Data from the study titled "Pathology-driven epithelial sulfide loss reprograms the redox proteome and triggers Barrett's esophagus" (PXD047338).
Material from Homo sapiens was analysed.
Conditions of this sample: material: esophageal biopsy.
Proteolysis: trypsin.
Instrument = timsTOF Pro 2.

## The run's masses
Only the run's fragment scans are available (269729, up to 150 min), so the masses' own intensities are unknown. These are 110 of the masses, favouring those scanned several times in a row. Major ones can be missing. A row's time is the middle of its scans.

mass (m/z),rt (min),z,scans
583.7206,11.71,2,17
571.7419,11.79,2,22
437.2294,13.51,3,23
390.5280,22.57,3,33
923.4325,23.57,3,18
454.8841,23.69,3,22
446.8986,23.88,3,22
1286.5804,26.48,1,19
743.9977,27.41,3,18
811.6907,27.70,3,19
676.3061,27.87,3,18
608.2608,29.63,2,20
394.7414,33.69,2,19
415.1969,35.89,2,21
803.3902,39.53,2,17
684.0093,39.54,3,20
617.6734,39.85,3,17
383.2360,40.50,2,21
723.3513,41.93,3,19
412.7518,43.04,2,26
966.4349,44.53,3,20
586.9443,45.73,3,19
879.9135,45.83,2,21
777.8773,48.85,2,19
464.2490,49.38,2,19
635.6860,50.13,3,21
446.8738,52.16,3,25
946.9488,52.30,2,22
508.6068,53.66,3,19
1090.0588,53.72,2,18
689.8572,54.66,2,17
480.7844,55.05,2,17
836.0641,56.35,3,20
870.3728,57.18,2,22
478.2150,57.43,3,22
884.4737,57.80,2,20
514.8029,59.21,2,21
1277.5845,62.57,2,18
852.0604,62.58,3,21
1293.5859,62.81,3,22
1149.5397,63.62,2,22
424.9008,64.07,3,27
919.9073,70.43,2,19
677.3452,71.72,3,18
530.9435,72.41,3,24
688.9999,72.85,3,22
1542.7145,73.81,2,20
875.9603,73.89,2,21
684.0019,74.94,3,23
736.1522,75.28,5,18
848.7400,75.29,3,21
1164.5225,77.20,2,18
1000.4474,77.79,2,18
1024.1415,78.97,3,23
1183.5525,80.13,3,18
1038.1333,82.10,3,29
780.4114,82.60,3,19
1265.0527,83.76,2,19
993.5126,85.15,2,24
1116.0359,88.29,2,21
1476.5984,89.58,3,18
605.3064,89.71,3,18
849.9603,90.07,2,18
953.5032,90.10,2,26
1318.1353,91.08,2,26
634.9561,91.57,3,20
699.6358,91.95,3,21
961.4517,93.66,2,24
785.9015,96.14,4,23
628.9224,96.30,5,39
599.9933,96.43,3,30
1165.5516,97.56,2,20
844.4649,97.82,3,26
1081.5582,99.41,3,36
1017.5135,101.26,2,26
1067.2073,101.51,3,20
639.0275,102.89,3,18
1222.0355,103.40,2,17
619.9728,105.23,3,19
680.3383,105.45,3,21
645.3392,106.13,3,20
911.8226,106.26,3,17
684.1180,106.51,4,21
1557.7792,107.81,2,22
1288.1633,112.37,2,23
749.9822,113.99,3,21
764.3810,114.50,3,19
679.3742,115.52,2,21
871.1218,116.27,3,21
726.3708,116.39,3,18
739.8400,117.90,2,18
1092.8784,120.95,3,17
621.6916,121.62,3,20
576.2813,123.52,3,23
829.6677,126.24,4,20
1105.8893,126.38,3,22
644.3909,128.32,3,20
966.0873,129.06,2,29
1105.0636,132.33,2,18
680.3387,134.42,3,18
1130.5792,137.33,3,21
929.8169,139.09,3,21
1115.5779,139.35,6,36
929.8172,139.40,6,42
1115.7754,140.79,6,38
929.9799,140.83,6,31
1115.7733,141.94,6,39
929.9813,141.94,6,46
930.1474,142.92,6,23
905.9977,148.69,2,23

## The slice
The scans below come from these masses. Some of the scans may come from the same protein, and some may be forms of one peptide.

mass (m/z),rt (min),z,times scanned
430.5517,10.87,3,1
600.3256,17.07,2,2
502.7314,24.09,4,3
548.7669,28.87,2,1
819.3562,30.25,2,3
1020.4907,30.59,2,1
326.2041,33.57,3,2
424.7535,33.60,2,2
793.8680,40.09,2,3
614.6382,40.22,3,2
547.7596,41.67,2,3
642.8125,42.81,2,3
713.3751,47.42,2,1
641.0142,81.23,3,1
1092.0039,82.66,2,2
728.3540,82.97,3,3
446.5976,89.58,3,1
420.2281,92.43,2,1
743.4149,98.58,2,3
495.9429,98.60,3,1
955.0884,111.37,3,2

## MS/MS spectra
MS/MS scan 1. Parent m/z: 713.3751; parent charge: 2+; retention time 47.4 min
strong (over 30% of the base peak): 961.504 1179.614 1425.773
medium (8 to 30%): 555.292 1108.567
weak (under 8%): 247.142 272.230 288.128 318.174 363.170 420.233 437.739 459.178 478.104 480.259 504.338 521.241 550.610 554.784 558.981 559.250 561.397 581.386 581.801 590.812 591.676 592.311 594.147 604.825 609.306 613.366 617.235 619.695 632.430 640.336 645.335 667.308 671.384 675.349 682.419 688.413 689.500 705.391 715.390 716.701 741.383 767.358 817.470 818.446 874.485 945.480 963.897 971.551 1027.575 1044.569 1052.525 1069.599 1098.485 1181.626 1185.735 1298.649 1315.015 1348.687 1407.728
Matched peaks: y9 (961.50), y11 (1179.61), y10 (1108.57), b12++ (640.34), y6 (688.41), y8 (874.49), y11-NH3++ (581.80), y10++ (554.78), y5-H2O (613.37), y8++ (437.74), y6-NH3 (671.38), b6 (609.31), b2 (247.14)
Candidate sequences:
- FVAFSGEGQSLRK (firm, 99%)
Protein: Ubiquitin recognition factor in ER-associated degradation protein 1 (UFD1, Q92890)

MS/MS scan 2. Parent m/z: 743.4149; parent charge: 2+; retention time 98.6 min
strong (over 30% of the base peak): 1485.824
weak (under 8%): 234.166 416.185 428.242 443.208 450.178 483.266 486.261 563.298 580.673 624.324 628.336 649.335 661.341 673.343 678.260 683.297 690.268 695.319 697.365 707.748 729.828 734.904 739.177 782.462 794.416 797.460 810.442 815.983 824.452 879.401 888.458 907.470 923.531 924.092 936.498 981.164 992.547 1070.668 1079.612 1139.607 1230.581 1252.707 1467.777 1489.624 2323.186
Matched peaks: precursor (1485.82), b8 (810.44), b10-H2O (992.55), b11 (1139.61), b12 (1252.71), precursor-NH3++ (734.90), y5 (563.30), b9 (923.53), b7 (697.37), b4 (416.19)
Candidate sequences:
- SGRDPLAILSEISK (good, 90%)
Protein: Cdc42-interacting protein 4 (TRIP10, Q15642)

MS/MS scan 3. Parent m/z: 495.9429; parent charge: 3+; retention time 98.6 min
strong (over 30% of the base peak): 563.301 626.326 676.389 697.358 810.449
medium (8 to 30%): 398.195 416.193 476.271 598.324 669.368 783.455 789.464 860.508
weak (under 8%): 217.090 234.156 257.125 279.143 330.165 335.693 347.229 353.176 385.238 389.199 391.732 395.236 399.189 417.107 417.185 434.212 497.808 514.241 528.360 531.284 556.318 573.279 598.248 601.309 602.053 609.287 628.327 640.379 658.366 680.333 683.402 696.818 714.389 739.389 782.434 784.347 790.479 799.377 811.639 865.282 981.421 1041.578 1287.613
Same neutral mass as scan 2, at another charge and at about the same time. Shared peaks include scan 2's b4, b7, b8 and y5.
Matched peaks: b7 (697.36), y6 (676.39), b6 (626.33), b8 (810.45), y5 (563.30), a7 (669.37), y8 (860.51), y7 (789.46), y4 (476.27), b4 (416.19), y6-H2O (658.37), b7-NH3 (680.33), y7++ (395.24), b5++ (257.13), internal-LSE (330.17), y3 (347.23)
Candidate sequences:
- SGRDPLAILSEISK (firm, 99%)
Protein: Cdc42-interacting protein 4 (TRIP10, Q15642)

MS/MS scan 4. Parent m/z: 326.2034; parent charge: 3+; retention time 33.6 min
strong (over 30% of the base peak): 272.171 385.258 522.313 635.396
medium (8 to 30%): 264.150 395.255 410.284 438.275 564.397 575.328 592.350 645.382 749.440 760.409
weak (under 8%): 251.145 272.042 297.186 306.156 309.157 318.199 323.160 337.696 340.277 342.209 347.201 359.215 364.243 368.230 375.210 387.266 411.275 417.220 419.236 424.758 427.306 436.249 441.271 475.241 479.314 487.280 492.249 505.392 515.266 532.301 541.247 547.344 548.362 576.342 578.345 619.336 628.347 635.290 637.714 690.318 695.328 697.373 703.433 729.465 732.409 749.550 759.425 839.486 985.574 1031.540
Matched peaks: y4 (522.31), y3 (385.26), y5 (635.40), y2 (272.17), y6 (749.44), b5 (592.35), b5-NH3 (575.33), b4-NH3 (438.28), y3-NH3 (368.23), y6-NH3 (732.41), y5++ (318.20), y7++ (424.76), b3 (342.21)
Candidate sequences:
- KVNLHLPR (firm, 99%)
Protein: Serpin B13 (SERPINB13, Q9UIV8)

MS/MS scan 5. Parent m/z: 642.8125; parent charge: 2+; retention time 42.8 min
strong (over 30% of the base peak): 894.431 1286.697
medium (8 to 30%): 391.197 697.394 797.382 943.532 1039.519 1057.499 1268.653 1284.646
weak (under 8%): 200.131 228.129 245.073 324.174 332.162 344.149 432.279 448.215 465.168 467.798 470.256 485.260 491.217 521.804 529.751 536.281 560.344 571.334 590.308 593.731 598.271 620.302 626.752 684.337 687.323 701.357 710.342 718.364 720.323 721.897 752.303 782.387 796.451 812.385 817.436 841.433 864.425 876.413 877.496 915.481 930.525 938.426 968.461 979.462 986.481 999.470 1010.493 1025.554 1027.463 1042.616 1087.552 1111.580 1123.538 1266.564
Matched peaks: y8 (894.43), y9 (1057.50), y7 (797.38), b3 (391.20), y4 (536.28), y6 (710.34), y8-H2O (876.41)
Candidate sequences:
- NLYPSSSPYTR (firm, 99%)
Protein: Protein SGT1 homolog (SUGT1, Q9Y2Z0)

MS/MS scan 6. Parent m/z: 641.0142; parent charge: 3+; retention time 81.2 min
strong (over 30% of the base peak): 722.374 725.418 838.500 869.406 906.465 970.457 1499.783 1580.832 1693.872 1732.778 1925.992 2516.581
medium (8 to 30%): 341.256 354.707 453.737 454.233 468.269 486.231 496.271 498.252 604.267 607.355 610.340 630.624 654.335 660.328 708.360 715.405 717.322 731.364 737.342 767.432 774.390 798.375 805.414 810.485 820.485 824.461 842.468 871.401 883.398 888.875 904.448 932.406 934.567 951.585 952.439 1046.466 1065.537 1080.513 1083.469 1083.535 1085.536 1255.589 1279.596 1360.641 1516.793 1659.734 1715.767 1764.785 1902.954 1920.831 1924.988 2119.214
Matched peaks: y8 (970.46), b7 (725.42), b8 (838.50), y7 (869.41), y6 (722.37), y15 (1693.87), y7-CH4SO (805.41), y5 (607.36), y9 (1083.54), b8-H2O (820.49), y14-CH4SO (1516.79), b9 (951.59), y9-H2O (1065.54), b3 (341.26), b9-NH3 (934.57), y8-H2O (952.44), b13++ (731.36), internal-PEGTI (498.25)
Candidate sequences:
- VKIPEGTILTM(+15.99)DM(+15.99)LTVK (firm, 99%)
Protein: N-acetylneuraminate-9-phosphate synthase (NANS, Q9NR45)

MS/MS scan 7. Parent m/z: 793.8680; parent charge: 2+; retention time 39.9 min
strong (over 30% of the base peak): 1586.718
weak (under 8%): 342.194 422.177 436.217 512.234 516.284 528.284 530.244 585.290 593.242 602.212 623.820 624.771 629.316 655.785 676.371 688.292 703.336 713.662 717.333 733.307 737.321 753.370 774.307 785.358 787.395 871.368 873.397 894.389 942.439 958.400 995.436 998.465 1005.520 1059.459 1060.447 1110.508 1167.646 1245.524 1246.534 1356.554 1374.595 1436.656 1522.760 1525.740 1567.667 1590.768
Matched peaks: precursor (1586.72), y7 (871.37), y8 (958.40), y11 (1374.60), y9 (1059.46), y11-H2O (1356.55), y12++ (737.32), b3 (342.19), precursor-NH3++ (785.36), y6 (774.31), y10 (1245.52), b5 (629.32), b4 (528.28)
Candidate sequences:
- LVEWTSPGHM(+15.99)EER (firm, 99%)
Protein: Serpin B13 (SERPINB13, Q9UIV8)

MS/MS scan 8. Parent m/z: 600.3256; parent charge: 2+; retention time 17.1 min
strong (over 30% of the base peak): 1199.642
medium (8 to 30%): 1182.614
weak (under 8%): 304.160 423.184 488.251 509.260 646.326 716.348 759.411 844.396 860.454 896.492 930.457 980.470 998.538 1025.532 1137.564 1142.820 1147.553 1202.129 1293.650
Matched peaks: precursor (1199.64), b7 (896.49), b8 (1025.53), y7 (930.46), y2 (304.16)
Candidate sequences:
- RLQQQLEER (fair, 80%)
- QQIALDRAER (speculative, 5%)
Protein: Cdc42-interacting protein 4 (TRIP10, Q15642), if the peptide is right

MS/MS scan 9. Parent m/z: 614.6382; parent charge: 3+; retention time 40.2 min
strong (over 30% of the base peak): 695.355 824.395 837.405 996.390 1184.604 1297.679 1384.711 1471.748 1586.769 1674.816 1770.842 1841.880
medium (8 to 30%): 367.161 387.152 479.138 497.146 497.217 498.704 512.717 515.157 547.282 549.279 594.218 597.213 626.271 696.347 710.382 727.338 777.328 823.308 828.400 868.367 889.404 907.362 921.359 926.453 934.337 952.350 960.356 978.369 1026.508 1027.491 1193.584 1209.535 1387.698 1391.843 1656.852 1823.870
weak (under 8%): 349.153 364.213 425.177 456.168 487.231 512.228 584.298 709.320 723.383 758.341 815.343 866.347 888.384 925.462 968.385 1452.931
Matched peaks: y17 (1770.84), y16++ (837.41), precursor (1841.88), y12 (1297.68), y14 (1471.75), y11 (1184.60), y15 (1586.77), y13 (1384.71), y16-H2O++ (828.40), internal-PSDS (387.15), y6++ (364.21)
Candidate sequences:
- APSDSSLGTPSDGRPELR (good, 90%)
Protein: Cdc42-interacting protein 4 (TRIP10, Q15642)

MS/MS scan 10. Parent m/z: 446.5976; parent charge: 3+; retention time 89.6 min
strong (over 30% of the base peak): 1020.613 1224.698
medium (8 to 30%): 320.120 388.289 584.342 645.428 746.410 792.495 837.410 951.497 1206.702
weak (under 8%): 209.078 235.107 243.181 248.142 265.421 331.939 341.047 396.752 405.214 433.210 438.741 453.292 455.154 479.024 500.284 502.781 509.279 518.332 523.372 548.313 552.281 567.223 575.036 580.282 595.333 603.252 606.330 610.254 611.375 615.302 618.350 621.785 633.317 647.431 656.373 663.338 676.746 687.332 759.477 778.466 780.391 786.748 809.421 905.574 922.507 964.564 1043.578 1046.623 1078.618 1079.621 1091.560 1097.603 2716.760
Matched peaks: y10 (1224.70), y8 (1020.61), y6 (792.50), y9++ (584.34), y5 (645.43), y10-H2O (1206.70), y3 (388.29), y7 (905.57), y7++ (453.29), b4 (433.21), y6++ (396.75), a4 (405.21)
Candidate sequences:
- LGFDLFKELKK (firm, 99%)
Protein: Serpin B13 (SERPINB13, Q9UIV8)

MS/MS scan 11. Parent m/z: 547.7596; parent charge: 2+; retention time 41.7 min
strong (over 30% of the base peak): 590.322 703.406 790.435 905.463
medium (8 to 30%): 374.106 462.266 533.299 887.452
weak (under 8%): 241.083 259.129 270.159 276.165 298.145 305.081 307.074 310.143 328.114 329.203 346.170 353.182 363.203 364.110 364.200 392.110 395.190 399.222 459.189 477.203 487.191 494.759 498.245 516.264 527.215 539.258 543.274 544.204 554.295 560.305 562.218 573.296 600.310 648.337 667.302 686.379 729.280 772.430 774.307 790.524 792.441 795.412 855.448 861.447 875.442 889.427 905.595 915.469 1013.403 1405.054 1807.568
Matched peaks: y6 (590.32), y9 (905.46), y7 (703.41), y8 (790.44), y5 (533.30), y9-H2O (887.45), y4 (462.27), b3-H2O (374.11), b5 (562.22), b2 (305.08), b3 (392.11), b4-H2O (487.19), y3 (363.20), y6-NH3 (573.30), y2 (276.17), b5-H2O (544.20), y8-H2O (772.43), y3-NH3 (346.17), y7-NH3 (686.38), b3-CH4SO (328.11), a3 (364.11)
Candidate sequences:
- (+42.01)-M(+15.99)DSLGAVSTR (firm, 99%)
Protein: Serpin B13 (SERPINB13, Q9UIV8)

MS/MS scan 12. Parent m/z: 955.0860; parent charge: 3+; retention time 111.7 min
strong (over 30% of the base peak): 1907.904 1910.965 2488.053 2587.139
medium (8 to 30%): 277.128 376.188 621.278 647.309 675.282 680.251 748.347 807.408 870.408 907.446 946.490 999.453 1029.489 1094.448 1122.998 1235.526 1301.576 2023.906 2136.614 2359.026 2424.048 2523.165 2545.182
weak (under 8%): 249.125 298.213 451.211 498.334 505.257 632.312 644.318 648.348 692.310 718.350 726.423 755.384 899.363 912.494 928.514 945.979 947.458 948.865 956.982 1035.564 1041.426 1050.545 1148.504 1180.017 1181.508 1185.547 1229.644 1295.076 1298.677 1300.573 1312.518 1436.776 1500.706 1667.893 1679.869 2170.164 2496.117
Matched peaks: y23 (2488.05), y24 (2587.14), y22 (2359.03), y19 (2023.91), b3 (376.19), y5 (647.31), y10 (1094.45), y23-CH4SO (2424.05), y23-H2O++ (1235.53), y6 (718.35), y12 (1312.52), y22++ (1180.02), a2 (249.13)
Candidate sequences:
- FEVEDGYDLEAVLAAM(+15.99)GM(+15.99)GDAFSEHK (good, 90%)
Protein: Serpin B13 (SERPINB13, Q9UIV8)

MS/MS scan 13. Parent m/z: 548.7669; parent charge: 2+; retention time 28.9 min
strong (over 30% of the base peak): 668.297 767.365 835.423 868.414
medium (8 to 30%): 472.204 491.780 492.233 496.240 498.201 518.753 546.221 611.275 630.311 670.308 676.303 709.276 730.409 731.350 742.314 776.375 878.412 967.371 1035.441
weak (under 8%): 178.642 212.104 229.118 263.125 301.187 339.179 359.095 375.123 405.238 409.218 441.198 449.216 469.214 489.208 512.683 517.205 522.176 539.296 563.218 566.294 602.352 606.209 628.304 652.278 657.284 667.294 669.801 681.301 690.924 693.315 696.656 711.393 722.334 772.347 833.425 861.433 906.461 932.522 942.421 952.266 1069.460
Matched peaks: y6 (668.30), y8 (868.41), y7 (767.37), b7-H2O (670.31), y5 (611.28), y3 (409.22), b2 (229.12)
Candidate sequences:
- LDTVGSDAYR (firm, 99%)
Protein: Prostaglandin F2 receptor negative regulator (PTGFRN, Q9P2B2)

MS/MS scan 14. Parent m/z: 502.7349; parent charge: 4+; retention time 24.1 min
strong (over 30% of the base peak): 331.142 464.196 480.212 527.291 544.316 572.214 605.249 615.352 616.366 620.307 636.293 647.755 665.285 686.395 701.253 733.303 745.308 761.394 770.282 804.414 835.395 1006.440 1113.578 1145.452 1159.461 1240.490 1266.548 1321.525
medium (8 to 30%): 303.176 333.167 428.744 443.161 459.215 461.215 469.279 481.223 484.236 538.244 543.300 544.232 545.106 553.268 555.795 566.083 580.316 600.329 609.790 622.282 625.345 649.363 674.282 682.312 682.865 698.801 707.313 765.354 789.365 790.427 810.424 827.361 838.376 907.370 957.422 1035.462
Matched peaks: b10 (1159.46), b6 (701.25), b7-H2O (770.28), y4 (544.32), y6 (686.40), y4-NH3 (527.29), y5 (615.35), b5 (572.21), internal-ESKN (459.22), b4 (443.16), y2 (303.18)
Candidate sequences:
- SHM(+15.99)AEESKNEYAAQLQR (good, 90%)
Protein: Cdc42-interacting protein 4 (TRIP10, Q15642)

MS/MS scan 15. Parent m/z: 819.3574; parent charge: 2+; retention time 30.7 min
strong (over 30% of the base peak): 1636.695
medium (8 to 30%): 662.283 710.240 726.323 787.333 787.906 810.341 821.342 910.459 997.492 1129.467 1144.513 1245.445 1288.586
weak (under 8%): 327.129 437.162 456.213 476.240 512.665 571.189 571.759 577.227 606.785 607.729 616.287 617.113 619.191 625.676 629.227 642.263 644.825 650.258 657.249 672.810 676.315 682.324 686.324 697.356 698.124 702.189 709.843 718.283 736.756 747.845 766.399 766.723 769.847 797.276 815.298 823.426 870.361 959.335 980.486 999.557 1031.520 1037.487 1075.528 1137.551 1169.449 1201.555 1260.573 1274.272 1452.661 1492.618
Matched peaks: y9 (910.46), y10 (997.49), precursor-H2O++ (810.34), y14++ (726.32), y13 (1288.59), y11 (1144.51), b7-H2O (710.24), b12 (1129.47), b8-H2O (797.28), y8 (823.43), b4 (437.16), y7 (766.40), y12 (1201.56), b8 (815.30), y10-NH3 (980.49), b10 (959.34), y12-CH4SO (1137.55)
Candidate sequences:
- ADYSGM(+15.99)SSGSGLYAQK (firm, 99%)
Protein: Serpin B13 (SERPINB13, Q9UIV8)

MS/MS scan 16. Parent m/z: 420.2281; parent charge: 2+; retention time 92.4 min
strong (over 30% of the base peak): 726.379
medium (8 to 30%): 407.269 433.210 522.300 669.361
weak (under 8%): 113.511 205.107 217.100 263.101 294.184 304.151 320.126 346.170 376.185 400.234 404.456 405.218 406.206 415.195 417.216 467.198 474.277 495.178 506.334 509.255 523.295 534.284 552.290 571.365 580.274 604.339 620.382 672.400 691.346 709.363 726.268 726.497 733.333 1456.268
Matched peaks: y6 (726.38), y5 (669.36), y4 (522.30), b4 (433.21), y3 (407.27), internal-GFD (320.13), a4 (405.22), y2 (294.18), y6-NH3 (709.36), b4-H2O (415.20)
Candidate sequences:
- LGFDLFK (good, 90%)
Protein: Serpin B13 (SERPINB13, Q9UIV8)

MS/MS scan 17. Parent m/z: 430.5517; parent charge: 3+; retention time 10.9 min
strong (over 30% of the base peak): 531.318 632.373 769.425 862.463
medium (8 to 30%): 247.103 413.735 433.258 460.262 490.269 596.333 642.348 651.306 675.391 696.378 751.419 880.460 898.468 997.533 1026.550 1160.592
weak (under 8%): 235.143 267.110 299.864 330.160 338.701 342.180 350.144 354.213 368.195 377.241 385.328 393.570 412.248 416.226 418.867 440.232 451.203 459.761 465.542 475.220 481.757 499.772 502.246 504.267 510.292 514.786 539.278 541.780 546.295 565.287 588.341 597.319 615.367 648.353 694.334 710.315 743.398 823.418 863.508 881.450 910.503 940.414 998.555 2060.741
Matched peaks: y5 (632.37), y6 (769.43), y4 (531.32), y6-H2O (751.42), y7-H2O (880.46), y7 (898.47), y9 (1160.59), y8 (997.53), y8-H2O++ (490.27), y7-NH3 (881.45)
Candidate sequences:
- EYVEHTVKER (firm, 99%)
Protein: DnaJ homolog subfamily C member 8 (DNAJC8, O75937)

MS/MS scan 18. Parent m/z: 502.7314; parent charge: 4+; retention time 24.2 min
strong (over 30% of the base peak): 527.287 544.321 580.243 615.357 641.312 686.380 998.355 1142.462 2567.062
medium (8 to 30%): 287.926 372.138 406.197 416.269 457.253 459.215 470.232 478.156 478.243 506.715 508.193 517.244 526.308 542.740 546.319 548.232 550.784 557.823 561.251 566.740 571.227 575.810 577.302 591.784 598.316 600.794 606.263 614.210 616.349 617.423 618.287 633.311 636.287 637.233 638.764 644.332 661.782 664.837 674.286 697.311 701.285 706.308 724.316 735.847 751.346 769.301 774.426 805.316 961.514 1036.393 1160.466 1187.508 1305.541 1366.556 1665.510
Matched peaks: y5 (615.36), y4-NH3 (527.29), b10-NH3 (1142.46), b10++ (580.24), y4 (544.32), b11++ (661.78), b11-NH3 (1305.54), y3 (416.27), b3 (372.14), b10-H2O++ (571.23), b9-H2O++ (506.72)
Candidate sequences:
- SHM(+15.99)AEESKNEYAAQLQR (good, 90%)
Protein: Cdc42-interacting protein 4 (TRIP10, Q15642)

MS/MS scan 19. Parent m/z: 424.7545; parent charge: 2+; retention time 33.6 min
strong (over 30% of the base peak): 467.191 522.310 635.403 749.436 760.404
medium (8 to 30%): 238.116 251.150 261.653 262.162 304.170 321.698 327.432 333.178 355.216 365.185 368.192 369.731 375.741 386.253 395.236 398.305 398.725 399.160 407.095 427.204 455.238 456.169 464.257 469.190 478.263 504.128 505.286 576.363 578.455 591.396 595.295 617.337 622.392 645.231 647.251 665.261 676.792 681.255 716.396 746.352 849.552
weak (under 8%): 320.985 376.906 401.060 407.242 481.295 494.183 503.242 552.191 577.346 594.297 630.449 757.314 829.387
Against scan 4, this peptide measures about 128.09 Da lighter. Shared peaks include that scan's y4, y5 and y6. Shifted by that mass: that scan's b5 to 464.26 (b4 here).
Matched peaks: y4 (522.31), y5 (635.40), y6 (749.44), y4-NH3 (505.29), b4 (464.26), b5 (577.35)
Candidate sequences:
- VNLHLPR (firm, 98%)
Protein: Serpin B13 (SERPINB13, Q9UIV8)

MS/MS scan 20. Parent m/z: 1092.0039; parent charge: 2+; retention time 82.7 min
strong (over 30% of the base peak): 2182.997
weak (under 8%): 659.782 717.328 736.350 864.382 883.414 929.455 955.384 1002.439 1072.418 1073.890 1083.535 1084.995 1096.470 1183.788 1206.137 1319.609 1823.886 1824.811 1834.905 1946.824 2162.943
Matched peaks: precursor (2183.00), b7 (864.38), y12 (1319.61), b6-H2O (717.33)
Candidate sequences:
- YYHASLEPVDFVNAADESR (tentative, 60%)
Protein: Serpin B13 (SERPINB13, Q9UIV8), if the peptide is right

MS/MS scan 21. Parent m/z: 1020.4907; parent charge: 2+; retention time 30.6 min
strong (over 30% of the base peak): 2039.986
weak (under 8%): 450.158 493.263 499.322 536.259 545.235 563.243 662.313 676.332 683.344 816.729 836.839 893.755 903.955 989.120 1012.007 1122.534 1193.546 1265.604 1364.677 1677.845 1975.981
Matched peaks: precursor (2039.99), y13 (1265.60), b5-H2O (545.24), y14 (1364.68), b6 (676.33), y17 (1677.85), b5 (563.24), b4 (450.16)
Candidate sequences:
- M(+15.99)SQSIIVSGESGAGKTENTK (good, 90%)
Protein: Unconventional myosin-VI (MYO6, Q9UM54)

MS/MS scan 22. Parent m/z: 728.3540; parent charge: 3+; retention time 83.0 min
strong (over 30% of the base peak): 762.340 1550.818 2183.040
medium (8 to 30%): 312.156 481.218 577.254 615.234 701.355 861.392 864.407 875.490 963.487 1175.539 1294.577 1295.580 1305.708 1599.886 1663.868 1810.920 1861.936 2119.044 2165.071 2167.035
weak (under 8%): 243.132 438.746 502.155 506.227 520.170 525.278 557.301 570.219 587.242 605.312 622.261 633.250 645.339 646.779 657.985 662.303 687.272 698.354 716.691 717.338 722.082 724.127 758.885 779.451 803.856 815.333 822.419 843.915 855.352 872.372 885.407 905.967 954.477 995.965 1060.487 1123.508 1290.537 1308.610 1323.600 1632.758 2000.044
Matched peaks: precursor (2183.04), y13 (1550.82), y7 (875.49), y14 (1663.87), y16++ (963.49), y15 (1810.92), b6-H2O (615.23), b5-H2O (502.16), y15++ (905.97), b6 (633.25), y16-H2O++ (954.48), b18-H2O++ (995.97), b12-H2O (1290.54), b5 (520.17)
Candidate sequences:
- EGADM(+15.99)LMVKPGM(+31.99)PYLDIVR (speculative, 35%)
- EGADM(+15.99)LM(+31.99)VKPGMPYLDIVR (speculative, 5%)
Protein: Delta-aminolevulinic acid dehydratase (ALAD, P13716), if the peptide is right

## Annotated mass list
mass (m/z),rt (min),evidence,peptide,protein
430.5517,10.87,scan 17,EYVEHTVKER,DNAJC8
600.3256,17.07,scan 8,RLQQQLEER (uncertain),"TRIP10, if the peptide is right"
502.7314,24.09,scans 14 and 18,SHM(+15.99)AEESKNEYAAQLQR,TRIP10
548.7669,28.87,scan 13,LDTVGSDAYR,PTGFRN
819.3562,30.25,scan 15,ADYSGM(+15.99)SSGSGLYAQK,SERPINB13
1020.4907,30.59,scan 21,M(+15.99)SQSIIVSGESGAGKTENTK,MYO6
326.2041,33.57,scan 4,KVNLHLPR,SERPINB13
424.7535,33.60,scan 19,VNLHLPR,SERPINB13
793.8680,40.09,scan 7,LVEWTSPGHM(+15.99)EER,SERPINB13
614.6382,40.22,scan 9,APSDSSLGTPSDGRPELR,TRIP10
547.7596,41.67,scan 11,(+42.01)-M(+15.99)DSLGAVSTR,SERPINB13
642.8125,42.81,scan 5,NLYPSSSPYTR,SUGT1
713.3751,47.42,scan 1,FVAFSGEGQSLRK,UFD1
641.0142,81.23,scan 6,VKIPEGTILTM(+15.99)DM(+15.99)LTVK,NANS
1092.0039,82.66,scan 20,YYHASLEPVDFVNAADESR (uncertain),"SERPINB13, if the peptide is right"
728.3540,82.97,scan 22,EGADM(+15.99)LMVKPGM(+31.99)PYLDIVR (only a guess),"ALAD, if the peptide is right"
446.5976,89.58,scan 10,LGFDLFKELKK,SERPINB13
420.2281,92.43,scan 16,LGFDLFK,SERPINB13
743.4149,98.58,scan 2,SGRDPLAILSEISK,TRIP10
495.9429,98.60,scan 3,SGRDPLAILSEISK,TRIP10
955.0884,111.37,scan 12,FEVEDGYDLEAVLAAM(+15.99)GM(+15.99)GDAFSEHK,SERPINB13

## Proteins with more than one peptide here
- Scans 2, 3, 9, 14 and 18: 3 peptides of Cdc42-interacting protein 4 (TRIP10, Q15642). These scans cover residues 180-196, 294-311 and 354-367 of its 601 residues. Scan 8 may belong here too.
- Scans 4, 7, 10, 11, 12, 15, 16 and 19: 8 peptides of Serpin B13 (SERPINB13, Q9UIV8). These scans cover residues 1-21 and 267-329 of its 391 residues. Scan 20 may belong here too.